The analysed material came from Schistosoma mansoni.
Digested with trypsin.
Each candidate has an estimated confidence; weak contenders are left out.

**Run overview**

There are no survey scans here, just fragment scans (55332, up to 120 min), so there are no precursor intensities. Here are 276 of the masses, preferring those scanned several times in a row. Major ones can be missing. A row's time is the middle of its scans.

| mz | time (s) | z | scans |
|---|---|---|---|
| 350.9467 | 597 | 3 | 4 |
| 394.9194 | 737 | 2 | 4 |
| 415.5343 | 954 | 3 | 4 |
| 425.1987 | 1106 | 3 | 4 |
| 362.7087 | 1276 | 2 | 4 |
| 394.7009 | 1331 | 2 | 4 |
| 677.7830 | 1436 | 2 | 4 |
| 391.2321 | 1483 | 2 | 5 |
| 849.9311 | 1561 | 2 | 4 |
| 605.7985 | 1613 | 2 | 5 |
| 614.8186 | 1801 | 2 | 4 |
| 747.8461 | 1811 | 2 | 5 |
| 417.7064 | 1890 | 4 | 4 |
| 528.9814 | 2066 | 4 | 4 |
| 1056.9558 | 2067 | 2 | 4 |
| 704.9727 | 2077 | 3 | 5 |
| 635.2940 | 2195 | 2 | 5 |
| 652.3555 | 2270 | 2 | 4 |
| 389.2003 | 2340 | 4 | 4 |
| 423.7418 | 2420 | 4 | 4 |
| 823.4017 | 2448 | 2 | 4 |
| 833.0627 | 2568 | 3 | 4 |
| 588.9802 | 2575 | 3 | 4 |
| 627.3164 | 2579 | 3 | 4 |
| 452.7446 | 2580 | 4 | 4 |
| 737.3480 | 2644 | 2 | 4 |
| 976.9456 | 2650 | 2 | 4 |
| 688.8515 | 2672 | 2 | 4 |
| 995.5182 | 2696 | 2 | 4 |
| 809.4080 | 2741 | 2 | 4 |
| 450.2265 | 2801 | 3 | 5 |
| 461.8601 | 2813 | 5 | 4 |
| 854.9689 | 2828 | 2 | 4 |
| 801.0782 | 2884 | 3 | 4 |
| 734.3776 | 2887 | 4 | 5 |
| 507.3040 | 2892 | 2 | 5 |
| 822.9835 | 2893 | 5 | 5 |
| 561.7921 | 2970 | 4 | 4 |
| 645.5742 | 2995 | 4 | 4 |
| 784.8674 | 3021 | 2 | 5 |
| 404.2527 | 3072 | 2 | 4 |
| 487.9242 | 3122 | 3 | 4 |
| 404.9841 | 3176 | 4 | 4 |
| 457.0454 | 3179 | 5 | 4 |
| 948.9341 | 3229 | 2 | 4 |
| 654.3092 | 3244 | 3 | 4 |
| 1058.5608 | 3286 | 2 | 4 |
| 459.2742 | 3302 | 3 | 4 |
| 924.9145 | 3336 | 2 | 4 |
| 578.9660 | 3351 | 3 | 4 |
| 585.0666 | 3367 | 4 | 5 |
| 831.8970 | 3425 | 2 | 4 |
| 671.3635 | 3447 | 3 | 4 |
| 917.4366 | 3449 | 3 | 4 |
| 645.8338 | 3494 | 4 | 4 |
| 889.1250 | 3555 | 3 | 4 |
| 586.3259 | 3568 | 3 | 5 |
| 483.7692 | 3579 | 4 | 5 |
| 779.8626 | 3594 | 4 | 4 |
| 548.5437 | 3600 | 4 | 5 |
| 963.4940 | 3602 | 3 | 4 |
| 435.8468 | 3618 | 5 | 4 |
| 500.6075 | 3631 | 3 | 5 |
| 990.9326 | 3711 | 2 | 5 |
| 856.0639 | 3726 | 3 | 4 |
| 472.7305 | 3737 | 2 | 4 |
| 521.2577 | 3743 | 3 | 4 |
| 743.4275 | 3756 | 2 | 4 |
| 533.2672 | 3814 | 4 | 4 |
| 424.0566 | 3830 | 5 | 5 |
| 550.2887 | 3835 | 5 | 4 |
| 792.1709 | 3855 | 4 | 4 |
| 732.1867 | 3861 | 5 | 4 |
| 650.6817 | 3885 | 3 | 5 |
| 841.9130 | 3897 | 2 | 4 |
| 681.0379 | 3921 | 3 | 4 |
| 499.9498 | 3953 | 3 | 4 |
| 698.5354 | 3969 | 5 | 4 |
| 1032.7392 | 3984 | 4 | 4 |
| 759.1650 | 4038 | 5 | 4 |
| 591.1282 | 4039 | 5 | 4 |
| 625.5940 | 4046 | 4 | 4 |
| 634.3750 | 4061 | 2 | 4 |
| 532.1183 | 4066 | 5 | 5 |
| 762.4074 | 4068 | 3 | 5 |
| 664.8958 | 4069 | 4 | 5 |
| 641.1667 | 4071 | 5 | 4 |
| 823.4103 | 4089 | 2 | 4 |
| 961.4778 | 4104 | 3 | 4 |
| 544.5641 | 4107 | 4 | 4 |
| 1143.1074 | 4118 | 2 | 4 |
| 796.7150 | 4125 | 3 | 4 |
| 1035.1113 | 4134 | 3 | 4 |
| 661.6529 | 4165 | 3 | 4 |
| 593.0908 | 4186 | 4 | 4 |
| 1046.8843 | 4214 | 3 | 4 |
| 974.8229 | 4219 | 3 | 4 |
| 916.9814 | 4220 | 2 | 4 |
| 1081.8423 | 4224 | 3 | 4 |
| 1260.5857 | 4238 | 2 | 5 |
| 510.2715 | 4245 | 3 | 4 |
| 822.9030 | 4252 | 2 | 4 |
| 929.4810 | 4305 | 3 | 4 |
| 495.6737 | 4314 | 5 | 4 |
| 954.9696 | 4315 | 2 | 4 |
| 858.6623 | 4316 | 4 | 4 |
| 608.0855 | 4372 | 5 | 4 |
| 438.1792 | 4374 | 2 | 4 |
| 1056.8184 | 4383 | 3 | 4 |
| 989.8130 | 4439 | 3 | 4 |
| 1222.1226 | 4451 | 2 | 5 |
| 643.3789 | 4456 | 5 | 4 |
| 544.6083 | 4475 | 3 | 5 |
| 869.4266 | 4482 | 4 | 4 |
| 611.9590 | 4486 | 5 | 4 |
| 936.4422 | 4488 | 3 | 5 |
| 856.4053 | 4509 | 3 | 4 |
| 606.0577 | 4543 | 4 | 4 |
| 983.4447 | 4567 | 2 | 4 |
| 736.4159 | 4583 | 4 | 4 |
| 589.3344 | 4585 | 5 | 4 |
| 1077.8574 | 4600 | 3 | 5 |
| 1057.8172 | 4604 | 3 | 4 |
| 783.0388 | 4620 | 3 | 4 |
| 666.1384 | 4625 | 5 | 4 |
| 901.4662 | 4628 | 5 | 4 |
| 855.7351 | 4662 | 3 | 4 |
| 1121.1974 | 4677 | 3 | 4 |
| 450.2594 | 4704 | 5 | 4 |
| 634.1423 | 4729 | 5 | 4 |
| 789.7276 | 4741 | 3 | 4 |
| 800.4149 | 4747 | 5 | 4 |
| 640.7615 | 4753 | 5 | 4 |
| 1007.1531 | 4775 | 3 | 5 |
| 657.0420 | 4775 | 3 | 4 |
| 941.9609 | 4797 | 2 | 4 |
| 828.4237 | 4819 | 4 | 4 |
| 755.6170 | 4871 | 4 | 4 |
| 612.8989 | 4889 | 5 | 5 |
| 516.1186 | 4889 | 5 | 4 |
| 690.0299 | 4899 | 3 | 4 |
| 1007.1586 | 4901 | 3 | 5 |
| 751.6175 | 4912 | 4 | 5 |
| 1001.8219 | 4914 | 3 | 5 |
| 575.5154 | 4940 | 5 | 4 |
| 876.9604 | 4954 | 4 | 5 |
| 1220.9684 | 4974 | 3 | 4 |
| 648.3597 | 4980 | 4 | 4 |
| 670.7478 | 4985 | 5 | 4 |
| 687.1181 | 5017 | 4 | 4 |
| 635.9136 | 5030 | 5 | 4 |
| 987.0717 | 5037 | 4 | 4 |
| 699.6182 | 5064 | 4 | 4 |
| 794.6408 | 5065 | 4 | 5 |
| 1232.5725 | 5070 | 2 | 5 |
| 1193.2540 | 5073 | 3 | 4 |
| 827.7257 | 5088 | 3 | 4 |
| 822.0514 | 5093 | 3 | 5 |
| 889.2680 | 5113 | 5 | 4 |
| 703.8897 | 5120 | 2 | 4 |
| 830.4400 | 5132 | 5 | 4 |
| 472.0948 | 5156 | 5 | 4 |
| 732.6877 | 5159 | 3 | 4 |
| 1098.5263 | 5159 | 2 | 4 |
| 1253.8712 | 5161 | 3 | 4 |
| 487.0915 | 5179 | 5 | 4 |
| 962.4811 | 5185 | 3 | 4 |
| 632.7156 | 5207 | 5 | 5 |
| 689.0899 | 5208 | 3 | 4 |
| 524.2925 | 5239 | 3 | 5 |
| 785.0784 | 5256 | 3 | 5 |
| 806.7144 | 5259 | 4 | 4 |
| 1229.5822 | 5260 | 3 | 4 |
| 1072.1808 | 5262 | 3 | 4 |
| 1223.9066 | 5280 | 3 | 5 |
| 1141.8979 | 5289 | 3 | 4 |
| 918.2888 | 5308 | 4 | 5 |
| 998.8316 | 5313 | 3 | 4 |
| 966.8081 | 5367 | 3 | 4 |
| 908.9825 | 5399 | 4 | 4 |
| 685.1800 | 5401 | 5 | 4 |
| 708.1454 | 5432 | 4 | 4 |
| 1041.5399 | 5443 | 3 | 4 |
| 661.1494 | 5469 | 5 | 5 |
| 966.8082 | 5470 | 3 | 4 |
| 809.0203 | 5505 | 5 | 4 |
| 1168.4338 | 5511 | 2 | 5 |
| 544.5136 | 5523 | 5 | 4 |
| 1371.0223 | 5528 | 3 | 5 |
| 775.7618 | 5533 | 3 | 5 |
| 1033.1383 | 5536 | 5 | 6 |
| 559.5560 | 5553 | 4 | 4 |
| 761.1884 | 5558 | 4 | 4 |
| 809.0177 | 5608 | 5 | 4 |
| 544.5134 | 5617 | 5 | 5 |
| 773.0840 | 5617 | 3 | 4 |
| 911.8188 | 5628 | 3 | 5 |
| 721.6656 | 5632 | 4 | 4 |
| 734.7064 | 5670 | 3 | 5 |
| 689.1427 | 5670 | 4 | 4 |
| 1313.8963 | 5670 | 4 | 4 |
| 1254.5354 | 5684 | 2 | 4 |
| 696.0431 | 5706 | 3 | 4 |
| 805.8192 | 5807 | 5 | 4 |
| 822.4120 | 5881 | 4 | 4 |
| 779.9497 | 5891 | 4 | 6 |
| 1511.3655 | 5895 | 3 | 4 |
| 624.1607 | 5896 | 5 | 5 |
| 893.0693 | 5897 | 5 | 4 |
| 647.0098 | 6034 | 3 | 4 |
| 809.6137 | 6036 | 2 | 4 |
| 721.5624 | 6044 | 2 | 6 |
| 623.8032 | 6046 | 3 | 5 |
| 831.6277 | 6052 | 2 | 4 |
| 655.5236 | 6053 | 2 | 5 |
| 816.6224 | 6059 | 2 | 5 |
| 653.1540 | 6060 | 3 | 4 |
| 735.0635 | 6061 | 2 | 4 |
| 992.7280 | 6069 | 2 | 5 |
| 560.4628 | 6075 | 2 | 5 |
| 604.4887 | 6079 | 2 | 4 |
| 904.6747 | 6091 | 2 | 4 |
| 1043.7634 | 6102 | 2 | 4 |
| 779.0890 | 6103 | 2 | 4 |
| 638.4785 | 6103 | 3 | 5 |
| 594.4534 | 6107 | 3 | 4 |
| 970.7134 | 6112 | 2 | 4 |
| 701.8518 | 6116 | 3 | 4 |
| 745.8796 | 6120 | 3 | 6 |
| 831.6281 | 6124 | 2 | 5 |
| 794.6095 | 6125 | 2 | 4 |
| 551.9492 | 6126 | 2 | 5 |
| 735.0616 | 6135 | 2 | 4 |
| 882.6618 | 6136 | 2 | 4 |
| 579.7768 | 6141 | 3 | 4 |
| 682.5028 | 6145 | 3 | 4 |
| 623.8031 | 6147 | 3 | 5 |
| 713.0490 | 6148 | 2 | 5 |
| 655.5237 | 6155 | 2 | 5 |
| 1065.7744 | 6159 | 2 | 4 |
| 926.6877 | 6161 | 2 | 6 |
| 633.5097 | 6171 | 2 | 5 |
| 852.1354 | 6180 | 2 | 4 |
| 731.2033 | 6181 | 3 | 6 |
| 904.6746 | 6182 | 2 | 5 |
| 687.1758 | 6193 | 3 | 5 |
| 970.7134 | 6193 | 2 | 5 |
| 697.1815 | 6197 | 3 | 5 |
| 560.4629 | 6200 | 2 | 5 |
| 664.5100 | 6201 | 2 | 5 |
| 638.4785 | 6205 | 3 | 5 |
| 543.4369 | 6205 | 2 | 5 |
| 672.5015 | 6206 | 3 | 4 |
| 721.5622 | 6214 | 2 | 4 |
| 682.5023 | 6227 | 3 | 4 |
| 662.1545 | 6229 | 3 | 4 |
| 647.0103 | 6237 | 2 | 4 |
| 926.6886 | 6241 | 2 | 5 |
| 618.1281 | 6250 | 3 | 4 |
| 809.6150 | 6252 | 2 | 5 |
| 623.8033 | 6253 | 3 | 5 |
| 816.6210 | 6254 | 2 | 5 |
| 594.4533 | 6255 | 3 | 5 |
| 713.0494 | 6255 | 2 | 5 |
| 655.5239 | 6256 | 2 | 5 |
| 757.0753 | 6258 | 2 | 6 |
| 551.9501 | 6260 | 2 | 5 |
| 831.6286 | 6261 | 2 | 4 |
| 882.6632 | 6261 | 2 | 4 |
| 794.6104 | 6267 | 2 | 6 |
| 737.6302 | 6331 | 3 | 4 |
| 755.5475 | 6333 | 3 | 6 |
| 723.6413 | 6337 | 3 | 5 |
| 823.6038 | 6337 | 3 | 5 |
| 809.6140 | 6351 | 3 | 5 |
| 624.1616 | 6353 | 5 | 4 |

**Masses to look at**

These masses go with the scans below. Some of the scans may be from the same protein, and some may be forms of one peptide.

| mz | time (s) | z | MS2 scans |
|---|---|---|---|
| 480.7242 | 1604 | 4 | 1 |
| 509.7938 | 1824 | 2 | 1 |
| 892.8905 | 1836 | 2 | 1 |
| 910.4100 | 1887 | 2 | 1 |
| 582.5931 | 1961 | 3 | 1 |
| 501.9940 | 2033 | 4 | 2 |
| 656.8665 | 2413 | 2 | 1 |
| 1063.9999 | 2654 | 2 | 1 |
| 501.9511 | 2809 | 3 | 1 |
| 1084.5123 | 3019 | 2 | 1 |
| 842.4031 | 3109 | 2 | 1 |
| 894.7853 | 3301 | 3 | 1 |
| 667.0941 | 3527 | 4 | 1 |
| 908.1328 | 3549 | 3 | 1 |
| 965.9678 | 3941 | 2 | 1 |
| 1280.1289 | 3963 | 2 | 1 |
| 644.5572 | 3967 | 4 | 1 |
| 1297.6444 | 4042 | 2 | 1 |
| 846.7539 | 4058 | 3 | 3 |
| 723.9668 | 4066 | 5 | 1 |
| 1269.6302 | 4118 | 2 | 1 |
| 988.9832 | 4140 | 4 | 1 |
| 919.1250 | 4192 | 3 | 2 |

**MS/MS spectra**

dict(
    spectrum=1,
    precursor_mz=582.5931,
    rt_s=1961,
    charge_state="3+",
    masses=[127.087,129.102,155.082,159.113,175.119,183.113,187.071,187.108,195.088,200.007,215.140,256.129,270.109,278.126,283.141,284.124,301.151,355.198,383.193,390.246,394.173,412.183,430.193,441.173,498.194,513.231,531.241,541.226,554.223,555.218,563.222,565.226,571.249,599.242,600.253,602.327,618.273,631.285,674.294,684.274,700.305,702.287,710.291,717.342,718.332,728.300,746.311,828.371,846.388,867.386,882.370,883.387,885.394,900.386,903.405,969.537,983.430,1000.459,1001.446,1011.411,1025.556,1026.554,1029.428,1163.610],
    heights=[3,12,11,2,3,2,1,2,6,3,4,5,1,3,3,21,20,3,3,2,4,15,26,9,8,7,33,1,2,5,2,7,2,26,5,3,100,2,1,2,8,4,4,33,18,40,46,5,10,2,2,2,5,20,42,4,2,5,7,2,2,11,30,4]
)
What each peak is: {"y3 +N(-17.03)GK": 301.151, "y4 +E": 430.193, "y5 +T": 531.241, "y6 +S": 618.273, "y7 +V": 717.342, "y8 +E": 846.388, "y9 +G": 903.405, "y10 +P": 1000.459, "b4": 441.173, "b5 +G": 498.194, "b6 +T": 599.242, "b7 +F": 746.311, "b9 +PG": 900.386, "b10 +E": 1029.428, "y1-18": 129.102, "y2-17": 187.108, "y3-18": 283.141, "y3-17": 284.124, "y4-18": 412.183, "y5-18": 513.231, "y8-18": 828.371, "y9-18": 885.394, "y10-17": 983.430, "b7-18": 728.300, "b9-18": 882.370, "b10-18": 1011.411, "a6": 571.249, "internal-PG-28": 127.087, "internal-PG": 155.082, "internal-GE": 187.071, "internal-HG": 195.088, "internal-PGEV": 383.193}
First choice: DSTHGTFPGEVSTEN(-17.03)GK
Match confidence: favoured
Protein: Glyceraldehyde-3-phosphate dehydrogenase (P20287), if the peptide is right

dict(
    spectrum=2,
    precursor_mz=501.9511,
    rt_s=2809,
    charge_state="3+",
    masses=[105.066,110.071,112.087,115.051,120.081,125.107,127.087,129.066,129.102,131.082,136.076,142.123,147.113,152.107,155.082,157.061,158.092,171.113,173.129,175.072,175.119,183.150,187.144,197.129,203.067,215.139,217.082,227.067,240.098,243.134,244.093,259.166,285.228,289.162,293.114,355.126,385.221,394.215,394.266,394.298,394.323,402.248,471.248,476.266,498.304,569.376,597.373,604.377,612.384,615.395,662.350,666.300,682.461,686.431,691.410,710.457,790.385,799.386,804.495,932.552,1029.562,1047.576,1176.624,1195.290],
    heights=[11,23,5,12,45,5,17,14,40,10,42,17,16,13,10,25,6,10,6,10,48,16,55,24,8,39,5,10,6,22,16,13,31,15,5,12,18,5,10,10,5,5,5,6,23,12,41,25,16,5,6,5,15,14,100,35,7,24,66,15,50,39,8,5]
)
What each peak is: {"y1 +R": 175.119, "y5": 604.377, "y6 +S": 691.410, "y7 +L": 804.495, "y8 +Q": 932.552, "y9 +D": 1047.576, "y10 +E": 1176.624, "b2 +LT": 215.139, "y1-17": 158.092, "y9-18": 1029.562, "b2-18": 197.129, "a2": 187.144, "immonium R-17": 112.087}
First choice: LTLEDQLSTSLKR
Match confidence: secure
Protein: DnaJ homolog subfamily C member 1 (A0A5K4FF38)

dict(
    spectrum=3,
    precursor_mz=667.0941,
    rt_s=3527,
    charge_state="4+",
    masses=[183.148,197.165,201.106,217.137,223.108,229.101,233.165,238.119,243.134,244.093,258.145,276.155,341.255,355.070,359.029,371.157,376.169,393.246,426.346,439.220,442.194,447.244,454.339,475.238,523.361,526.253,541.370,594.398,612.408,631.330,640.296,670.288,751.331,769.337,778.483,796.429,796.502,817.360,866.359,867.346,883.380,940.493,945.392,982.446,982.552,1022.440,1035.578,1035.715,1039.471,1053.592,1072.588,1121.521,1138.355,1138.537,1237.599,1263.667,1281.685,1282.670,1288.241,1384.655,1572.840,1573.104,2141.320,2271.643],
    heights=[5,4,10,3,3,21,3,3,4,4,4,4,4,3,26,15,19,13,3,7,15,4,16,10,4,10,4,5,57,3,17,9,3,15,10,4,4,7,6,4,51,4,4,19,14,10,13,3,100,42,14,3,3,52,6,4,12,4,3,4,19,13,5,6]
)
What each peak is: {"y2 +EK": 276.155, "y3 +Y": 439.220, "y4 +S": 526.253, "y5 +N": 640.296, "y6 +E": 769.337, "y7 +N": 883.380, "y7^2+": 442.194, "y8 +V": 982.446, "y9 +G": 1039.471, "y10 +V": 1138.537, "y11 +V": 1237.599, "b3 +KVI": 341.255, "b4 +I": 454.339, "b5 +S": 541.370, "b6 +A": 612.408, "b8 +PS": 796.502, "b10 +AD": 982.552, "b11 +A": 1053.592, "b13 +PM": 1281.685, "y2-18": 258.145, "y6-18": 751.331, "y6-18^2+": 376.169, "y7-17": 866.359, "y9-17": 1022.440, "y10-17": 1121.521, "b5-18": 523.361, "b6-18": 594.398, "b8-18": 778.483, "b11-18": 1035.578, "b13-18": 1263.667, "b19-17^2+": 940.493, "a4": 426.346, "internal-PM-28": 201.106, "internal-PM": 229.101, "internal-NE": 244.093, "internal-PSAD": 371.157, "internal-PMFV": 475.238, "internal-PMFVVG": 631.330}
First choice: KVIISAPSADAPMFVVGVNENSYEK
Match confidence: secure
Protein: Glyceraldehyde-3-phosphate dehydrogenase (P20287)

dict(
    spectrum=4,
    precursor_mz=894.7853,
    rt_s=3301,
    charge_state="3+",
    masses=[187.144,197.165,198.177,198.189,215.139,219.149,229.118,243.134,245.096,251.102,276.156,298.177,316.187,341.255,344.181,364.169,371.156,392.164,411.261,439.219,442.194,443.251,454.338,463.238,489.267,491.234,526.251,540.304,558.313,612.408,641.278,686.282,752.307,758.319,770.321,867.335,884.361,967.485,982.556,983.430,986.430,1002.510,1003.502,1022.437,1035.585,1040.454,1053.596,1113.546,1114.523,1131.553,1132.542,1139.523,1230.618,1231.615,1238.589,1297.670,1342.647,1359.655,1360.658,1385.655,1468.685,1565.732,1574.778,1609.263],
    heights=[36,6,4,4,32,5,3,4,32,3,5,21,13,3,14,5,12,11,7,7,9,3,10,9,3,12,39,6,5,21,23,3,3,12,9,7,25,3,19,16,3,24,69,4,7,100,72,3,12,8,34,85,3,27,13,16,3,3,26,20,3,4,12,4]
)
Compared with scan 3, the neutral mass is about 16.99 Da heavier. Shared peaks include that scan's b3, b4, b6, b10, b11, y2, y3 and y4.
What each peak is: {"y2 +EK": 276.156, "y3 +Y": 439.219, "y4 +S": 526.251, "y5 +N(+0.98)": 641.278, "y6 +E": 770.321, "y7 +N": 884.361, "y8 +V": 983.430, "y9 +G": 1040.454, "y10 +V": 1139.523, "y11 +V": 1238.589, "y12 +F": 1385.655, "b3 +KVI": 341.255, "b4 +I": 454.338, "b6 +SA": 612.408, "b10": 982.556, "b11 +A": 1053.596, "y6-18": 752.307, "y7-17": 867.335, "y9-18": 1022.437, "b11-18": 1035.585, "internal-PM(+15.99)": 245.096, "internal-SY": 251.102, "internal-PSAD": 371.156, "internal-PM(+15.99)F": 392.164, "internal-PSADA": 442.194, "internal-PM(+15.99)FV": 491.234}
First choice: KVIISAPSADAPM(+15.99)FVVGVNEN(+0.98)SYEK
Match confidence: favoured
Lower-ranked matches: KVIISAPSADAP(+15.99)MFVVGVNEN(+0.98)SYEK - outside chance
Localization is not certain.
Protein: Glyceraldehyde-3-phosphate dehydrogenase (P20287)

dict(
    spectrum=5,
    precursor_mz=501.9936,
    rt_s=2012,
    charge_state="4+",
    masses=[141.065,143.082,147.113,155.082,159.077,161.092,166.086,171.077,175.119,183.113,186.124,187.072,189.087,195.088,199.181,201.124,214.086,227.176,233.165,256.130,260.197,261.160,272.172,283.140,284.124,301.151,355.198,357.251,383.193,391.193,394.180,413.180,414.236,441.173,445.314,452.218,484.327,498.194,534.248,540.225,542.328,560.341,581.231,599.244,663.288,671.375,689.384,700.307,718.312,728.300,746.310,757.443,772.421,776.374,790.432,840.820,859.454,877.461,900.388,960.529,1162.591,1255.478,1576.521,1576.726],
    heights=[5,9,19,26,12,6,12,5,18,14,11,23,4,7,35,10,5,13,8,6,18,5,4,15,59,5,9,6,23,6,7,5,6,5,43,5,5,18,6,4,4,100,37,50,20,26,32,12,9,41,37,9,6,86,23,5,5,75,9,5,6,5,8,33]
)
What each peak is: {"y1 +K": 147.113, "y2 +L": 260.197, "y4 +GK": 445.314, "y5 +N(+0.98)": 560.341, "y6 +E": 689.384, "y7 +T": 790.432, "y8 +S": 877.461, "y11 +GEV": 1162.591, "b4": 441.173, "b5 +G": 498.194, "b6 +T": 599.244, "b7 +F": 746.310, "b9 +PG": 900.388, "y6-18": 671.375, "y7-18": 772.421, "y8-18": 859.454, "b6-18": 581.231, "b7-18": 728.300, "b8-18^2+": 413.180, "a7": 718.312, "internal-GT-18": 141.065, "internal-PG": 155.082, "internal-GT": 159.077, "internal-ST-28": 161.092, "internal-ST-18": 171.077, "internal-GK": 186.124, "internal-GE": 187.072, "internal-ST": 189.087, "internal-HG": 195.088, "internal-PGE": 284.124, "internal-N(+0.98)GK": 301.151, "internal-PGEV": 383.193, "internal-N(+0.98)GKL": 414.236}
First choice: DSTHGTFPGEVSTEN(+0.98)GKLK
Match confidence: secure
Protein: Glyceraldehyde-3-phosphate dehydrogenase (P20287)

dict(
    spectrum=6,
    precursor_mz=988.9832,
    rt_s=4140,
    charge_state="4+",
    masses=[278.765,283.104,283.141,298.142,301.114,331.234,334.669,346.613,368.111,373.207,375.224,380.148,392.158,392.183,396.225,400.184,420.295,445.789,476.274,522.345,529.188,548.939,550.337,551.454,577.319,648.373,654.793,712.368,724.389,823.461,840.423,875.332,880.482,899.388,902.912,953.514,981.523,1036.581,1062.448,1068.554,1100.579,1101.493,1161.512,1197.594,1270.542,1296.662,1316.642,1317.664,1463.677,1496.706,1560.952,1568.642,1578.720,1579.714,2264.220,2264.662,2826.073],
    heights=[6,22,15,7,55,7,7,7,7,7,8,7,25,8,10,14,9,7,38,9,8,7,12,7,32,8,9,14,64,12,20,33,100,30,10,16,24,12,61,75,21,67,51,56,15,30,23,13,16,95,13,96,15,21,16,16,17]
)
What each peak is: {"y3 +IDK": 375.224, "y4 +T": 476.274, "y5 +T": 577.319, "y6 +F": 724.389, "y7 +V": 823.461, "y8 +G": 880.482, "y9 +T": 981.523, "y10 +S": 1068.554, "y11 +E": 1197.594, "y12 +V": 1296.662, "b5": 550.337, "b9": 1101.493, "b10^3+ +P": 400.184, "b13 +ANI": 1496.706, "internal-PAN": 283.141, "internal-EYV": 392.183, "internal-PANI": 396.225}
First choice: LISVHC(+47.98)ERDPANIPWDKDGAEYVVESTGVFTTIDK
Match confidence: outside chance
Protein: Glyceraldehyde-3-phosphate dehydrogenase (P20287), if the peptide is right

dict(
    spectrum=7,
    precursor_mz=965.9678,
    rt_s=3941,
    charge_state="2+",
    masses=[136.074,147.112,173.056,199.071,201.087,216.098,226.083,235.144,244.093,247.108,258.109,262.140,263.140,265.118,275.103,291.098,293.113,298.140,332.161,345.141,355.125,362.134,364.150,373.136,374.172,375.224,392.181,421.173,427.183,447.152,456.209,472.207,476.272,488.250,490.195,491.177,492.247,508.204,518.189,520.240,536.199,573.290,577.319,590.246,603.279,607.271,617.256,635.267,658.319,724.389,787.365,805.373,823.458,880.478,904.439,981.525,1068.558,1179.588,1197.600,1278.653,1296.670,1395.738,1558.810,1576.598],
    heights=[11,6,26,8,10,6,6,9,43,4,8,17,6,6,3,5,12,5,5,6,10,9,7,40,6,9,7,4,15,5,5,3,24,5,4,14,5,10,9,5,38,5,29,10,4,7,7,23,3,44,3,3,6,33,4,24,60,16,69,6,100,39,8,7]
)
What each peak is: {"y1 +K": 147.112, "y2 +D": 262.140, "y3 +I": 375.224, "y4 +T": 476.272, "y5 +T": 577.319, "y6 +F": 724.389, "y7 +V": 823.458, "y8 +G": 880.478, "y9 +T": 981.525, "y10 +S": 1068.558, "y11 +E": 1197.600, "y12 +V": 1296.670, "y13 +V": 1395.738, "y14 +Y": 1558.810, "b2 +DG": 173.056, "b3 +A": 244.093, "b4 +E": 373.136, "b5 +Y": 536.199, "b6 +V": 635.267, "y11-18": 1179.588, "y12-18": 1278.653, "b3-18": 226.083, "b4-18": 355.125, "b5-18": 518.189, "b6-18": 617.256, "a3": 216.098, "a4": 345.141, "a5": 508.204, "a6": 607.271, "internal-AE": 201.087, "internal-YV-28": 235.144, "internal-GAE": 258.109, "internal-YV": 263.140, "internal-EY-28": 265.118, "internal-EY-18": 275.103, "internal-EY": 293.113, "internal-AEY": 364.150, "internal-EYV-18": 374.172, "internal-EYV": 392.181, "internal-GAEY": 421.173, "immonium Y": 136.074}
First choice: DGAEYVVESTGVFTTIDK
Match confidence: secure
Protein: Glyceraldehyde-3-phosphate dehydrogenase (P20287)

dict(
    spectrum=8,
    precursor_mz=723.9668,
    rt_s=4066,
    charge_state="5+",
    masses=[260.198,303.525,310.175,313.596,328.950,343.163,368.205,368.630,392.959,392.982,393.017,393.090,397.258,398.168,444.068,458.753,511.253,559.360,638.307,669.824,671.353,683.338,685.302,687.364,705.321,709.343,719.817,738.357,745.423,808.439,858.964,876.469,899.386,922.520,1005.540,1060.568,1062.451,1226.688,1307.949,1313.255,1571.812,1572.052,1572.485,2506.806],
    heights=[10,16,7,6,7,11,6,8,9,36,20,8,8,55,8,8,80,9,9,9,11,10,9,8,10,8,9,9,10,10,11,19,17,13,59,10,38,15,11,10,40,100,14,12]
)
What each peak is: {"y2 +IK": 260.198, "y3 +H": 397.258, "y16^2+": 858.964, "b4": 398.168, "b5 +I": 511.253, "b13^2+": 705.321}
First choice: DPANIPWDKDGAEYVVESTGVFTTIDKAQAHIK
Match confidence: uncertain
Protein: Glyceraldehyde-3-phosphate dehydrogenase (P20287), if the peptide is right

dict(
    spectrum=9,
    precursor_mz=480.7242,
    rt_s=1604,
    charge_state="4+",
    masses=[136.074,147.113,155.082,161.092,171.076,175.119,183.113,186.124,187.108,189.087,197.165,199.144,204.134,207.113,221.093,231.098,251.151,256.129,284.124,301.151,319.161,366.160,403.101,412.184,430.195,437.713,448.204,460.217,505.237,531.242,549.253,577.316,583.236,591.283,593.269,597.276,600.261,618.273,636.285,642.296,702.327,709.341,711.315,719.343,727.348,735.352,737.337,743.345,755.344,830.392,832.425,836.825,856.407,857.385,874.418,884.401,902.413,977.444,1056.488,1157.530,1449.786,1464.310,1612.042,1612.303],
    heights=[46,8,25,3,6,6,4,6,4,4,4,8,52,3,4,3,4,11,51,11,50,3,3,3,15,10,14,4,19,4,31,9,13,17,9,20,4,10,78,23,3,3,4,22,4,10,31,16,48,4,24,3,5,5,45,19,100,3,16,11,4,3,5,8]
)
What each peak is: {"y1 +K": 147.113, "y2 +G": 204.134, "y3 +N(+0.98)": 319.161, "y4 +E": 448.204, "y5 +T": 549.253, "y6 +S": 636.285, "y7 +V": 735.352, "b4": 460.217, "b5 +H": 597.276, "b7 +GT": 755.344, "b8 +F": 902.413, "b10 +PG": 1056.488, "b11^2+ +E": 593.269, "y2-18": 186.124, "y2-17": 187.108, "y3-18": 301.151, "y4-18": 430.195, "y5-18": 531.242, "y6-18": 618.273, "b7-18": 737.337, "b8-18": 884.401, "a7": 727.348, "a8": 874.418, "internal-PG": 155.082, "internal-ST-28": 161.092, "internal-ST-18": 171.076, "internal-ST": 189.087, "internal-TE": 231.098, "internal-PGE": 284.124}
First choice: RDSTHGTFPGEVSTEN(+0.98)GK
Match confidence: secure
Protein: Glyceraldehyde-3-phosphate dehydrogenase (P20287)

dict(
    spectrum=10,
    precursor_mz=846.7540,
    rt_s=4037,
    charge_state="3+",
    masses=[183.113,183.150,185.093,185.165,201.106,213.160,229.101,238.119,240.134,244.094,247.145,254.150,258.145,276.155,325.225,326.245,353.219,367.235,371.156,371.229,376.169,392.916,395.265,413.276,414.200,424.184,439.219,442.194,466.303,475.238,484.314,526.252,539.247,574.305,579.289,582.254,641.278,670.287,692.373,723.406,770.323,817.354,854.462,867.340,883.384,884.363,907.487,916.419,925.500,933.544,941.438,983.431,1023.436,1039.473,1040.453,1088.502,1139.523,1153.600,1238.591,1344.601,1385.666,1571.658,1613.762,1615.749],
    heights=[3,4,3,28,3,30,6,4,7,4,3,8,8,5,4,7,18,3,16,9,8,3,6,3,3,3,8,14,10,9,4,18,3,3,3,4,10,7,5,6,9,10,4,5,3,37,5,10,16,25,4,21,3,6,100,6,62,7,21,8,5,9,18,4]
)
Against scan 3, this peptide measures about 127.11 Da lighter. The peaks in common include scan 3's y2, y3 and y4.
What each peak is: {"y2 +EK": 276.155, "y3 +Y": 439.219, "y4 +S": 526.252, "y5 +N(+0.98)": 641.278, "y6 +E": 770.323, "y7 +N": 884.363, "y8 +V": 983.431, "y9 +G": 1040.453, "y10 +V": 1139.523, "y11 +V": 1238.591, "y12 +F": 1385.666, "y14 +PM": 1613.762, "b2 +VI": 213.160, "b3 +I": 326.245, "b4 +S": 413.276, "b5 +A": 484.314, "b9": 854.462, "b10 +A": 925.500, "b12 +PM": 1153.600, "y2-18": 258.145, "y7-17": 867.340, "y9-17": 1023.436, "b4-18": 395.265, "b5-18": 466.303, "b10-18": 907.487, "a2": 185.165, "internal-PS": 185.093, "internal-PM-28": 201.106, "internal-PM": 229.101, "internal-NE": 244.094, "internal-FV": 247.145, "internal-PSAD": 371.156, "internal-PMF": 376.169, "internal-PSADA": 442.194, "internal-PMFV": 475.238, "internal-PSADAP": 539.247, "internal-PMFVV": 574.305}
First choice: VIISAPSADAPMFVVGVNEN(+0.98)SYEK
Match confidence: secure
Protein: Glyceraldehyde-3-phosphate dehydrogenase (P20287)

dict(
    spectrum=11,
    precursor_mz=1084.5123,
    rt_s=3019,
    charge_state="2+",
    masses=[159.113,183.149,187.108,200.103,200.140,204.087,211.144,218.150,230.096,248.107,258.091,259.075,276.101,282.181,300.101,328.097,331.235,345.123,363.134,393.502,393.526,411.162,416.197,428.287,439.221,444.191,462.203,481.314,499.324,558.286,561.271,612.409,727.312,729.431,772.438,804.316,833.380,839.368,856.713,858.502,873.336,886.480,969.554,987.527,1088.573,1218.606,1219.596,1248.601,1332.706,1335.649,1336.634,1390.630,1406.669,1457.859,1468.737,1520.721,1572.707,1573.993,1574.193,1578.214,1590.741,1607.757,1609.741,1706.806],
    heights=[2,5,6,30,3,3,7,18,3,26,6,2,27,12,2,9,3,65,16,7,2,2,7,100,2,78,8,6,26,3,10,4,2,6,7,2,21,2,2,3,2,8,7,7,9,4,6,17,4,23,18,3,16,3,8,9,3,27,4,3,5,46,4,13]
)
What each peak is: {"y2 +AK": 218.150, "y3 +L": 331.235, "y4 +P": 428.287, "y5 +A": 499.324, "y6 +L": 612.409, "y7 +C(+57.02)": 772.438, "y8 +N": 886.480, "y9 +T": 987.527, "y10 +T": 1088.573, "y11 +C(+57.02)": 1248.601, "y12 +S": 1335.649, "y13 +A": 1406.669, "y14 +N": 1520.721, "y15 +S": 1607.757, "y16 +V": 1706.806, "b2 +(+57.02)-SM": 276.101, "b3 +S": 363.134, "b4 +V": 462.203, "b5 +V": 561.271, "b8 +SNA": 833.380, "y2-18": 200.140, "y15-17": 1590.741, "b2-18": 258.091, "b3-18": 345.123, "b4-18": 444.191, "a2": 248.107, "internal-SV-28": 159.113, "internal-PL-28": 183.149, "internal-SV": 187.108, "internal-PL": 211.144, "internal-LAP": 282.181}
First choice: (+57.02)-SMSVVSNASC(+57.02)TTNC(+57.02)LAPLAK
Match confidence: favoured
Protein: Glyceraldehyde-3-phosphate dehydrogenase (P20287), if the peptide is right

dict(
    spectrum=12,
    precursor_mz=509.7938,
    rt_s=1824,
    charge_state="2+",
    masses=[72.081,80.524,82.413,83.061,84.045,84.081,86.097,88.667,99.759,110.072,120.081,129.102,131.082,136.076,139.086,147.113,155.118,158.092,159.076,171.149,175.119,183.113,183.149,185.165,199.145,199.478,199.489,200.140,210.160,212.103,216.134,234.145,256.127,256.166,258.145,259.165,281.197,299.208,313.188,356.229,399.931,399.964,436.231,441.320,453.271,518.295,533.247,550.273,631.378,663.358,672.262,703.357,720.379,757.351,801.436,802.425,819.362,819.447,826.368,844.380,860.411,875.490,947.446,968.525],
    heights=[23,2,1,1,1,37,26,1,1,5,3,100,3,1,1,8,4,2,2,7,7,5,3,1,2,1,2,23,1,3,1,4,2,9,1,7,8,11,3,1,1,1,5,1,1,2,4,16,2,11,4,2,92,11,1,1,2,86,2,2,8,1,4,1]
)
What each peak is: {"y1 +R": 175.119, "y4 +GFG": 436.231, "y5 +N": 550.273, "y6 +I": 663.358, "y7 +G": 720.379, "y8 +V": 819.447, "b2 +AK": 200.140, "b3 +V": 299.208, "b4 +G": 356.229, "y1-17": 158.092, "y5-17": 533.247, "y7-17": 703.357, "y8-17": 802.425, "b2-17": 183.113, "b3-18": 281.197, "immonium V": 72.081, "immonium K-17": 84.081, "immonium L/I": 86.097, "immonium F": 120.081}
First choice: AKVGINGFGR
Match confidence: secure
Protein: Glyceraldehyde-3-phosphate dehydrogenase (P20287)

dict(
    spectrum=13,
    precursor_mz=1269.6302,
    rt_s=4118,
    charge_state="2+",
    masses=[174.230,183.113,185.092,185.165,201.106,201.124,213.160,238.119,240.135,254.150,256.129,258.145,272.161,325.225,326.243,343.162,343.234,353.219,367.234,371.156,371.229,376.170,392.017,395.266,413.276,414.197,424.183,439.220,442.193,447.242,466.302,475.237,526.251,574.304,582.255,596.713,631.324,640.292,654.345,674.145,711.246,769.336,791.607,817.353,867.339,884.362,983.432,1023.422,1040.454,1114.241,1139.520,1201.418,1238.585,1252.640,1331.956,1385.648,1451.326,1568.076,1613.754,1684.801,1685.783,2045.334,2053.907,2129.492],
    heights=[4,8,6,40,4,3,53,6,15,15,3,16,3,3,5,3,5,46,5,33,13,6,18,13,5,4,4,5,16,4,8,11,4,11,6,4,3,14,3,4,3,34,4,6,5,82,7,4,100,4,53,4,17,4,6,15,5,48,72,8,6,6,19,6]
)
Same neutral mass as scan 10, in a different charge state. A modification may sit on another residue here, which would move the fragments between the two sites. Shared peaks include scan 10's y4, y7, y8, y9, y10, y11, y12 and y14.
What each peak is: {"y3 +YEK": 439.220, "y4 +S": 526.251, "y5 +N": 640.292, "y6 +E": 769.336, "y7 +N(+0.98)": 884.362, "y8 +V": 983.432, "y9 +G": 1040.454, "y10 +V": 1139.520, "y11 +V": 1238.585, "y12 +F": 1385.648, "y14 +PM": 1613.754, "y15 +A": 1684.801, "b2 +VI": 213.160, "b3 +I": 326.243, "b4 +S": 413.276, "y2-18": 258.145, "y7-17": 867.339, "y9-17": 1023.422, "b4-18": 395.266, "b5-18": 466.302, "a2": 185.165, "internal-IS-18": 183.113, "internal-PS": 185.092, "internal-IS": 201.124, "internal-SAP-18": 238.119, "internal-ISA-18": 254.150, "internal-SAP": 256.129, "internal-ISA": 272.161, "internal-SAPS": 343.162, "internal-PSAD": 371.156, "internal-PMF": 376.170, "internal-PSADA": 442.193, "internal-PMFV": 475.237, "internal-PMFVV": 574.304, "internal-PMFVVG": 631.324}
First choice: VIISAPSADAPMFVVGVN(+0.98)ENSYEK
Match confidence: secure
Protein: Glyceraldehyde-3-phosphate dehydrogenase (P20287)

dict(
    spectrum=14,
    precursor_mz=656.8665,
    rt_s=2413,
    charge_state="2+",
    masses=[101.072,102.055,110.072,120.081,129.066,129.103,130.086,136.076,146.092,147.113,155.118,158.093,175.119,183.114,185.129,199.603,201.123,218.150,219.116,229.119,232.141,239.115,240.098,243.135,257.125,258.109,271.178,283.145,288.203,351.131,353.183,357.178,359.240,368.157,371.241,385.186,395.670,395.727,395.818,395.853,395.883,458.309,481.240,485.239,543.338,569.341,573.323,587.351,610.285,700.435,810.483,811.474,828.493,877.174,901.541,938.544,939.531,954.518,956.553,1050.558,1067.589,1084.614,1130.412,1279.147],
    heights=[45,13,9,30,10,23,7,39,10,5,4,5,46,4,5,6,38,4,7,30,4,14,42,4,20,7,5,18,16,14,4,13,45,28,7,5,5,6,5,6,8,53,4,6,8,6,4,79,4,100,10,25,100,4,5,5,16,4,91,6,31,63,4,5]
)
What each peak is: {"y1 +R": 175.119, "y2 +I": 288.203, "y3 +A": 359.240, "y4 +V": 458.309, "y5 +E": 587.351, "y6 +L": 700.435, "y7 +Q": 828.493, "y8 +Q": 956.553, "y9 +Q": 1084.614, "b2 +VE": 229.119, "b3 +Q": 357.178, "b4 +Q": 485.239, "y1-17": 158.093, "y2-17": 271.178, "y5-18": 569.341, "y7-18": 810.483, "y7-17": 811.474, "y8-18": 938.544, "y8-17": 939.531, "y9-17": 1067.589, "a2": 201.123, "internal-AI": 185.129, "internal-EQ-18": 240.098, "internal-LE": 243.135, "internal-QQ": 257.125, "internal-EQ": 258.109, "internal-QQQ": 385.186, "immonium Q": 101.072, "immonium E": 102.055}
First choice: VEQQQLEVAIR
Match confidence: secure
Protein: DnaJ homolog subfamily C member 1 (A0A5K4FF38)

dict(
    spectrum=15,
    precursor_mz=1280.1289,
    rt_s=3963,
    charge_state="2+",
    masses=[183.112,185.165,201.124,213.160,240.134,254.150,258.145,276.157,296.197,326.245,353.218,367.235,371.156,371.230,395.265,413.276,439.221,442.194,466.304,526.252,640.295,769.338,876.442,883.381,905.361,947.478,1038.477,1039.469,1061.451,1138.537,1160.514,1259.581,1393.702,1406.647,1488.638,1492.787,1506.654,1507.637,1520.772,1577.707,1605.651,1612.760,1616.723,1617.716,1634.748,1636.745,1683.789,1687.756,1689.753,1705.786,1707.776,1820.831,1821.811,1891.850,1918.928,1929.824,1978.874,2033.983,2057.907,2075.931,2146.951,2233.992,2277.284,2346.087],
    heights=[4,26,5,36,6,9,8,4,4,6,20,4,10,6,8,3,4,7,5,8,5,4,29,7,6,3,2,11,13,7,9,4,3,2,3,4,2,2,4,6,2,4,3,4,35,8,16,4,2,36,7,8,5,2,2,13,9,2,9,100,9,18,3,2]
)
Against scan 13, this peptide measures about 21.00 Da heavier. Recurring here: scan 13's b2, b3, b4, y3, y4, y5 and y6.
What each peak is: {"y2 +EK": 276.157, "y3 +Y": 439.221, "y4 +S": 526.252, "y5 +N": 640.295, "y6 +E": 769.338, "y7 +N": 883.381, "y9 +GV": 1039.469, "y10 +V": 1138.537, "y14": 1612.760, "y15 +A": 1683.789, "y16 +D(+21.98)": 1820.831, "y17 +A": 1891.850, "y18 +S": 1978.874, "y19 +P": 2075.931, "y19^2+": 1038.477, "y20 +A": 2146.951, "y21 +S": 2233.992, "b2 +VI": 213.160, "b3 +I": 326.245, "b4 +S": 413.276, "b9": 876.442, "b10 +A": 947.478, "b15": 1520.772, "b20": 2033.983, "y2-18": 258.145, "y19-18": 2057.907, "b4-18": 395.265, "b5-18": 466.304, "a2": 185.165, "a15": 1492.787, "internal-IS-18": 183.112, "internal-IS": 201.124}
First choice: VIISAPSADAPMFVVGVNENSYEK and a sodium ion in place of a proton (+21.982 Da), position not fixed by the fragments
Match confidence: probable
Protein: Glyceraldehyde-3-phosphate dehydrogenase (P20287)

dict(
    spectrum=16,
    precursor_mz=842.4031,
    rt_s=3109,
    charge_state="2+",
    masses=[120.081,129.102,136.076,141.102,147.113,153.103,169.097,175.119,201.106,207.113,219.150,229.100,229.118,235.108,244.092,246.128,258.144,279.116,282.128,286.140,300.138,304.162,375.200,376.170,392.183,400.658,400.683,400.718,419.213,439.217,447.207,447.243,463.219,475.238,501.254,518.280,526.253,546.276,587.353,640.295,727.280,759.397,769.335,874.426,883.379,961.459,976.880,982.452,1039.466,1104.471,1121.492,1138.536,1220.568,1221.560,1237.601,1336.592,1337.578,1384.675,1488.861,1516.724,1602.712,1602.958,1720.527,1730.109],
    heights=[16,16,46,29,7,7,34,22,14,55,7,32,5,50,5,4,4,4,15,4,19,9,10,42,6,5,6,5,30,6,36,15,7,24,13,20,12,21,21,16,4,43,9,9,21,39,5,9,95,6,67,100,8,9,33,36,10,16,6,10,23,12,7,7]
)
Against scan 3, the neutral mass is about 981.56 Da lighter. Recurring here: that scan's y4, y5, y6, y7, y8, y9, y10 and y11.
What each peak is: {"y1 +K": 147.113, "y3 +YE": 439.217, "y4 +S": 526.253, "y5 +N": 640.295, "y6 +E": 769.335, "y7 +N": 883.379, "y8 +V": 982.452, "y9 +G": 1039.466, "y10 +V": 1138.536, "y11 +V": 1237.601, "y12 +F": 1384.675, "b2 +AP": 169.097, "b3 +M": 300.138, "b4 +F": 447.207, "b5 +V": 546.276, "y1-18": 129.102, "y2-18": 258.144, "y11-17": 1220.568, "b3-18": 282.128, "a2": 141.102, "a4": 419.213, "a5": 518.280, "internal-PM-28": 201.106, "internal-PM": 229.100, "internal-NE": 244.092, "internal-MF": 279.116, "internal-PMF": 376.170, "internal-PMFV": 475.238, "immonium F": 120.081, "immonium Y": 136.076}
First choice: APMFVVGVNENSYEK
Match confidence: secure
Protein: Glyceraldehyde-3-phosphate dehydrogenase (P20287)

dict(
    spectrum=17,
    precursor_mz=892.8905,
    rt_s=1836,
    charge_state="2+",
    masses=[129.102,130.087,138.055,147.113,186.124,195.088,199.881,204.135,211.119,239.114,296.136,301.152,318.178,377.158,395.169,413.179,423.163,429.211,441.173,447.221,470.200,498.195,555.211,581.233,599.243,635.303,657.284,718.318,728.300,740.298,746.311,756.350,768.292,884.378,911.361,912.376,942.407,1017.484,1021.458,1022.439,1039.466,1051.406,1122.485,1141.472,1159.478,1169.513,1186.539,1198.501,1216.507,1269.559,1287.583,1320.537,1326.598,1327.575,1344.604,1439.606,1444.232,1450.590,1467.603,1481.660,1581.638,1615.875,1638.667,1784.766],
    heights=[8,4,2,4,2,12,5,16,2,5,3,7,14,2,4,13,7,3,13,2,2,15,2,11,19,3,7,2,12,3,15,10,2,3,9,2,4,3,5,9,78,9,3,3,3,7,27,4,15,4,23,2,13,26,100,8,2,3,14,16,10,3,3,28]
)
Against scan 5, this peptide measures about 220.18 Da lighter. Recurring here: that scan's b4, b5, b6, b7 and y1. Moved by the same mass: that scan's y11 to 942.407 (y9 here).
What each peak is: {"y1 +K": 147.113, "y2 +G": 204.135, "y3 +N": 318.178, "y4 +E": 447.221, "y6 +ST": 635.303, "y9 +GE(+21.98)V": 942.407, "y10 +P": 1039.466, "y11 +F": 1186.539, "y12 +T": 1287.583, "y13 +G": 1344.604, "y14 +H": 1481.660, "b4": 441.173, "b5 +G": 498.195, "b6 +T": 599.243, "b7 +F": 746.311, "b10 +PGE(+21.98)": 1051.406, "b14": 1467.603, "b15 +N": 1581.638, "b16 +G": 1638.667, "y1-18": 129.102, "y1-17": 130.087, "y2-18": 186.124, "y3-17": 301.152, "y4-18": 429.211, "y10-18": 1021.458, "y10-17": 1022.439, "y11-17": 1169.513, "y13-18": 1326.598, "y13-17": 1327.575, "b4-18": 423.163, "b6-18": 581.233, "b7-18": 728.300, "b8-18^2+": 413.179, "b13-18": 1320.537, "a5": 470.200, "a7": 718.318, "a14": 1439.606, "parent-17^2+": 884.378, "parent": 1784.766, "internal-HG": 195.088, "internal-TH-28": 211.119, "internal-TH": 239.114, "internal-THG": 296.136}
First choice: DSTHGTFPGEVSTENGK, carrying a sodium ion in place of a proton (+21.982 Da) at an undetermined site
Match confidence: probable
Protein: Glyceraldehyde-3-phosphate dehydrogenase (P20287)

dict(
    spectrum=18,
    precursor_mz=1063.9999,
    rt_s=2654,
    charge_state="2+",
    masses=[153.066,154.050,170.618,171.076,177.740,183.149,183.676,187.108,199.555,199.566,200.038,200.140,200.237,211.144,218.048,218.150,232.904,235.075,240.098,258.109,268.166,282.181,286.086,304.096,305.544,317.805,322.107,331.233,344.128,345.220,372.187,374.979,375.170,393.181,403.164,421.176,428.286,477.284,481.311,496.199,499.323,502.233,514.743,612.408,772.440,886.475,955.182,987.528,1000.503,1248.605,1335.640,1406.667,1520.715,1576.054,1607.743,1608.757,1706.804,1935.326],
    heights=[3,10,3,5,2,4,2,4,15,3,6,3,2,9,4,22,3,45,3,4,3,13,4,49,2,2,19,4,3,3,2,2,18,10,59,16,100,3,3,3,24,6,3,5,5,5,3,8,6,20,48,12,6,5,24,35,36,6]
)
What each peak is: {"y2 +AK": 218.150, "y3 +L": 331.233, "y4 +P": 428.286, "y5 +A": 499.323, "y6 +L": 612.408, "y7 +C(+57.02)": 772.440, "y8 +N": 886.475, "y9 +T": 987.528, "y11 +C(+57.02)T": 1248.605, "y12 +S": 1335.640, "y13 +A": 1406.667, "y14 +N": 1520.715, "y15 +S": 1607.743, "y16 +V": 1706.804, "b2 +SM(+15.99)": 235.075, "b3 +S": 322.107, "b4 +V": 421.176, "y2-18": 200.140, "b2-64": 171.076, "b3-64": 258.109, "b3-18": 304.096, "b4-18": 403.164, "b5-18": 502.233, "a4": 393.181, "internal-PL-28": 183.149, "internal-SV": 187.108, "internal-PL": 211.144, "internal-LAP": 282.181, "internal-VSNA": 372.187, "y15 isotope": 1608.757}
First choice: SM(+15.99)SVVSNASC(+57.02)TTNC(+57.02)LAPLAK
Match confidence: secure
Protein: Glyceraldehyde-3-phosphate dehydrogenase (P20287)

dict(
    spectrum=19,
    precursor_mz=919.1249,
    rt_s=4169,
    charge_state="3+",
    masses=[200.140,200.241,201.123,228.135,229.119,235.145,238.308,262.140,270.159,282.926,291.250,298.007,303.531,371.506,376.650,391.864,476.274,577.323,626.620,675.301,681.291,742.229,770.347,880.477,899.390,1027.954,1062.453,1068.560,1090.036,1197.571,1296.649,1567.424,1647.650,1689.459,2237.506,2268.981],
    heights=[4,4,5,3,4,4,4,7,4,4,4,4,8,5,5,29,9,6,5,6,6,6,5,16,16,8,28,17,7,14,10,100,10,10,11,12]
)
Against scan 7, the neutral mass is about 824.43 Da heavier. The peaks in common include scan 7's y2, y4, y5, y8, y10 and y12. Shifted by that mass: scan 7's b4 to 1197.571 (b11 here).
What each peak is: {"y2 +DK": 262.140, "y4 +TI": 476.274, "y5 +T": 577.323, "y8 +GVF": 880.477, "y10 +ST": 1068.560, "y12 +VE": 1296.649, "b11": 1197.571, "b20^2+": 1090.036}
First choice: ANIPWDKDGAEYVVESTGVFTTIDK
Match confidence: probable
Protein: Glyceraldehyde-3-phosphate dehydrogenase (P20287)

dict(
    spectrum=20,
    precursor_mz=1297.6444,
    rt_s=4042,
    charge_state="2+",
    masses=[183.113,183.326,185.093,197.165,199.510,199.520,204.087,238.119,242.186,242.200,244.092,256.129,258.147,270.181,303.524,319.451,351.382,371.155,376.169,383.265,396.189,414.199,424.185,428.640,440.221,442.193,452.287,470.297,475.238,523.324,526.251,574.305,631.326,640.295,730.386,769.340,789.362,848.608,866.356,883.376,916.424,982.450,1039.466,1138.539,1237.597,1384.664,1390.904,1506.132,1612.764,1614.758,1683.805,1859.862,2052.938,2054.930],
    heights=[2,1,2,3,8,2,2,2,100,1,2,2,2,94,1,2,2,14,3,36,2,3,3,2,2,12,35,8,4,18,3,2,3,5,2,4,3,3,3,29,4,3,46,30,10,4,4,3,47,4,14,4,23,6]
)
Against scan 15, this peptide measures about 35.03 Da heavier. Shared peaks include that scan's y4, y5, y6, y7, y9, y10, y14 and y15.
What each peak is: {"y4": 526.251, "y5 +N": 640.295, "y6 +E": 769.340, "y7 +N": 883.376, "y8 +V": 982.450, "y9 +G": 1039.466, "y10 +V": 1138.539, "y11 +V": 1237.597, "y12 +F": 1384.664, "y14 +PM": 1612.764, "y15 +A": 1683.805, "b2 +(+57.02)-VI": 270.181, "b3 +I": 383.265, "b4 +S": 470.297, "y2-18": 258.147, "y7-17": 866.356, "b4-18": 452.287, "b5-18": 523.324, "a2": 242.186, "internal-PS": 185.093, "internal-SAP-18": 238.119, "internal-NE": 244.092, "internal-SAP": 256.129, "internal-PSAD": 371.155, "internal-PMF": 376.169, "internal-PSADA": 442.193, "internal-PMFV": 475.238, "internal-PMFVV": 574.305, "internal-PMFVVG": 631.326}
First choice: (+57.02)-VIISAPSADAPMFVVGVNENSYEK
Match confidence: favoured
Protein: Glyceraldehyde-3-phosphate dehydrogenase (P20287), if the peptide is right

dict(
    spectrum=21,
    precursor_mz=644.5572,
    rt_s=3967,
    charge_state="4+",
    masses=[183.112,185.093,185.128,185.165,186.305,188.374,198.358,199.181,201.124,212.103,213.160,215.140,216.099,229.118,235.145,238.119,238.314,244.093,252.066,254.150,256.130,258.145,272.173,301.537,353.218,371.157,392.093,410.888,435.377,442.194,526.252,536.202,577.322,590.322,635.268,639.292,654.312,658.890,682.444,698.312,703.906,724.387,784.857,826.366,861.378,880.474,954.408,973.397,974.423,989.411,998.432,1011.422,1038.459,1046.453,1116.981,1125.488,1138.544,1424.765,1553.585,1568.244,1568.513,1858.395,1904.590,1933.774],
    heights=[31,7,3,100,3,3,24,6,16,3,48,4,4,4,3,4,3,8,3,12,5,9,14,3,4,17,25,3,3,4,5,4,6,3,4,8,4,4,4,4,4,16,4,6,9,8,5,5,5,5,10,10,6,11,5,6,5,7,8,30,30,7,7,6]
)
What each peak is: {"y4": 526.252, "y7^2+ +NEN": 442.194, "y10 +VGV": 1138.544, "y17^2+": 954.408, "y19^2+ +PS": 1046.453, "y21^2+ +SA": 1125.488, "b2 +VI": 213.160, "y2-18": 258.145, "y18-17^2+": 989.411, "y21-17^2+": 1116.981, "a2": 185.165, "internal-SAP-18": 238.119, "internal-SAP": 256.130}
First choice: VIISAPSADAPMFVVGVNENSYEK with a calcium ion in place of two protons (+37.947 Da) (unlocalised)
Match confidence: uncertain
Protein: Glyceraldehyde-3-phosphate dehydrogenase (P20287), if the peptide is right

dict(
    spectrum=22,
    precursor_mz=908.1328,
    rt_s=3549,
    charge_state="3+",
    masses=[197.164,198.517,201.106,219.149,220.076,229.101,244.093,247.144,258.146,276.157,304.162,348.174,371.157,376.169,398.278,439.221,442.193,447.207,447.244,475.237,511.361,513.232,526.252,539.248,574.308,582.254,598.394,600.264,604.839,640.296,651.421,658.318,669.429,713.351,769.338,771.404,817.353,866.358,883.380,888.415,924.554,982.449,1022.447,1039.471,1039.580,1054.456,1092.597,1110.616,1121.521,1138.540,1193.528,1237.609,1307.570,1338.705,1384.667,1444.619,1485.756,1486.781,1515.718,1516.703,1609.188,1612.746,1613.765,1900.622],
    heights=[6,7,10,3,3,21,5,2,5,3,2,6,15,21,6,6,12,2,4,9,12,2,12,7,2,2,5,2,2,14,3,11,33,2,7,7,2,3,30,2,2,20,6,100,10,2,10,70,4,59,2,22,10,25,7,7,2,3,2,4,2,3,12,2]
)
Against scan 3, this peptide measures about 57.03 Da heavier. Shared peaks include scan 3's y5, y6, y7, y7^2+, y8, y9, y10 and y11. Shifted by that mass: that scan's b3 to 398.278, b4 to 511.361, b5 to 598.394, b6 to 669.429, b10 to 1039.580.
What each peak is: {"y2 +EK": 276.157, "y3 +Y": 439.221, "y4 +S": 526.252, "y5 +N": 640.296, "y6 +E": 769.338, "y7 +N": 883.380, "y7^2+": 442.193, "y8 +V": 982.449, "y9 +G": 1039.471, "y10 +V": 1138.540, "y11 +V": 1237.609, "y12 +F": 1384.667, "y13 +M": 1515.718, "b3 +(+57.02)-KVI": 398.278, "b4 +I": 511.361, "b5 +S": 598.394, "b6 +A": 669.429, "b9 +PSA": 924.554, "b10 +D": 1039.580, "b11 +A": 1110.616, "b13 +PM": 1338.705, "y2-18": 258.146, "y6-18^2+": 376.169, "y7-17": 866.358, "y9-17": 1022.447, "y10-17": 1121.521, "b6-18": 651.421, "b11-18": 1092.597, "internal-PM-28": 201.106, "internal-FV-28": 219.149, "internal-PM": 229.101, "internal-NE": 244.093, "internal-FV": 247.144, "internal-PSAD": 371.157, "internal-APMF": 447.207, "internal-PMFV": 475.237, "internal-PSADAP": 539.248, "internal-PMFVV": 574.308}
First choice: (+57.02)-KVIISAPSADAPMFVVGVNENSYEK
Match confidence: favoured
Lower-ranked matches: K(+57.02)VIISAPSADAPMFVVGVNENSYEK - outside chance
Localization is not certain.
Protein: Glyceraldehyde-3-phosphate dehydrogenase (P20287), if the peptide is right

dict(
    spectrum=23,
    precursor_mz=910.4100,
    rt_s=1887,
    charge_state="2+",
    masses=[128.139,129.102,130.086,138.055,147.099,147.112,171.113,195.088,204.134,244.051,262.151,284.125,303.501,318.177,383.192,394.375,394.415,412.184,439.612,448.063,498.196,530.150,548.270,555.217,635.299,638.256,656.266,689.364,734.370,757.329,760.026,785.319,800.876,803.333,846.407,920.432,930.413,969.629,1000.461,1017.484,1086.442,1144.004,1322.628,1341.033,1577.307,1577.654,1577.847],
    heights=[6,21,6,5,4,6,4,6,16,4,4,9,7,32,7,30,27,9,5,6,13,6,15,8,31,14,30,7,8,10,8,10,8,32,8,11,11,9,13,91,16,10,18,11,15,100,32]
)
Relative to scan 17, this peptide measures about 35.04 Da heavier. Recurring here: that scan's y1, y2, y3 and y6. Moved by the same mass: scan 17's b10 to 1086.442, y12 to 1322.628 (y13 here).
What each peak is: {"y1 +K": 147.112, "y2 +G": 204.134, "y3 +N": 318.177, "y5 +TE": 548.270, "y6 +S": 635.299, "y7 +V": 734.370, "y9 +GE": 920.432, "y10 +P": 1017.484, "y13 +GTF": 1322.628, "b4": 498.196, "b5 +G": 555.217, "b6 +T": 656.266, "b7 +F": 803.333, "b10 +PGE": 1086.442, "y1-18": 129.102, "y1-17": 130.086, "y10-17": 1000.461, "b6-18": 638.256, "b7-18": 785.319, "internal-HG": 195.088, "internal-PGE": 284.125, "internal-PGEV": 383.192}
First choice: (+57.02)-DSTHGTFPGEVSTENGK
Match confidence: uncertain
Lower-ranked matches: DSTH(+57.02)GTFPGEVSTENGK - outside chance
Localization is not certain.
Protein: Glyceraldehyde-3-phosphate dehydrogenase (P20287), if the peptide is right

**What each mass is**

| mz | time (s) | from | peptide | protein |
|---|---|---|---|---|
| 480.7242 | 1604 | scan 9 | RDSTHGTFPGEVSTEN(+0.98)GK | Glyceraldehyde-3-phosphate dehydrogenase (P20287) |
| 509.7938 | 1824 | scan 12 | AKVGINGFGR | Glyceraldehyde-3-phosphate dehydrogenase (P20287) |
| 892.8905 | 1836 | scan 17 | DSTHGTFPGEVSTENGK and a sodium ion in place of a proton (+21.982 Da), position not fixed by the fragments | Glyceraldehyde-3-phosphate dehydrogenase (P20287) |
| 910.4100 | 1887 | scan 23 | (+57.02)-DSTHGTFPGEVSTENGK (uncertain) | Glyceraldehyde-3-phosphate dehydrogenase (P20287), if the peptide is right |
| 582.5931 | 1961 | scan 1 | DSTHGTFPGEVSTEN(-17.03)GK (uncertain) | Glyceraldehyde-3-phosphate dehydrogenase (P20287), if the peptide is right |
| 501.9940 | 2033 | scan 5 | DSTHGTFPGEVSTEN(+0.98)GKLK | Glyceraldehyde-3-phosphate dehydrogenase (P20287) |
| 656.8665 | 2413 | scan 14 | VEQQQLEVAIR | DnaJ homolog subfamily C member 1 (A0A5K4FF38) |
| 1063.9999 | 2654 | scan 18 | SM(+15.99)SVVSNASC(+57.02)TTNC(+57.02)LAPLAK | Glyceraldehyde-3-phosphate dehydrogenase (P20287) |
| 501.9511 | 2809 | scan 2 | LTLEDQLSTSLKR | DnaJ homolog subfamily C member 1 (A0A5K4FF38) |
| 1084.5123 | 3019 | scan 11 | (+57.02)-SMSVVSNASC(+57.02)TTNC(+57.02)LAPLAK (uncertain) | Glyceraldehyde-3-phosphate dehydrogenase (P20287), if the peptide is right |
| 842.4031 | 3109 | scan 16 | APMFVVGVNENSYEK | Glyceraldehyde-3-phosphate dehydrogenase (P20287) |
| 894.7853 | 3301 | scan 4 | KVIISAPSADAPM(+15.99)FVVGVNEN(+0.98)SYEK (site uncertain) | Glyceraldehyde-3-phosphate dehydrogenase (P20287) |
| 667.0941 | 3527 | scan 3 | KVIISAPSADAPMFVVGVNENSYEK | Glyceraldehyde-3-phosphate dehydrogenase (P20287) |
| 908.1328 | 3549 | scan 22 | (+57.02)-KVIISAPSADAPMFVVGVNENSYEK (uncertain) | Glyceraldehyde-3-phosphate dehydrogenase (P20287), if the peptide is right |
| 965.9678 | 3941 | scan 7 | DGAEYVVESTGVFTTIDK | Glyceraldehyde-3-phosphate dehydrogenase (P20287) |
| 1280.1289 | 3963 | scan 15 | VIISAPSADAPMFVVGVNENSYEK, carrying a sodium ion in place of a proton (+21.982 Da) at an undetermined site | Glyceraldehyde-3-phosphate dehydrogenase (P20287) |
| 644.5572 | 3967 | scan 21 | VIISAPSADAPMFVVGVNENSYEK plus a calcium ion in place of two protons (+37.947 Da), site not determined (only a guess) | Glyceraldehyde-3-phosphate dehydrogenase (P20287), if the peptide is right |
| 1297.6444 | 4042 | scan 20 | (+57.02)-VIISAPSADAPMFVVGVNENSYEK (uncertain) | Glyceraldehyde-3-phosphate dehydrogenase (P20287), if the peptide is right |
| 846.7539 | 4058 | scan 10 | VIISAPSADAPMFVVGVNEN(+0.98)SYEK | Glyceraldehyde-3-phosphate dehydrogenase (P20287) |
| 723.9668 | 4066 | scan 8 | DPANIPWDKDGAEYVVESTGVFTTIDKAQAHIK (uncertain) | Glyceraldehyde-3-phosphate dehydrogenase (P20287), if the peptide is right |
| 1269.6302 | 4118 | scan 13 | VIISAPSADAPMFVVGVN(+0.98)ENSYEK | Glyceraldehyde-3-phosphate dehydrogenase (P20287) |
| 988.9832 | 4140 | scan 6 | LISVHC(+47.98)ERDPANIPWDKDGAEYVVESTGVFTTIDK (only a guess) | Glyceraldehyde-3-phosphate dehydrogenase (P20287), if the peptide is right |
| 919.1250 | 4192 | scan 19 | ANIPWDKDGAEYVVESTGVFTTIDK | Glyceraldehyde-3-phosphate dehydrogenase (P20287) |

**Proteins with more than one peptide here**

- Scans 2 and 14: 2 peptides of DnaJ homolog subfamily C member 1 (A0A5K4FF38). These scans cover residues 150-162 and 471-481 of its 521 residues.
- Scans 3, 4, 5, 7, 9, 10, 12, 13, 15, 16, 17, 18 and 19: 10 peptides of Glyceraldehyde-3-phosphate dehydrogenase (P20287). These scans cover residues 4-13, 49-68, 83-107 and 119-163 of its 338 residues. Scans 1, 6, 8, 11, 20, 21, 22 and 23 may belong here too.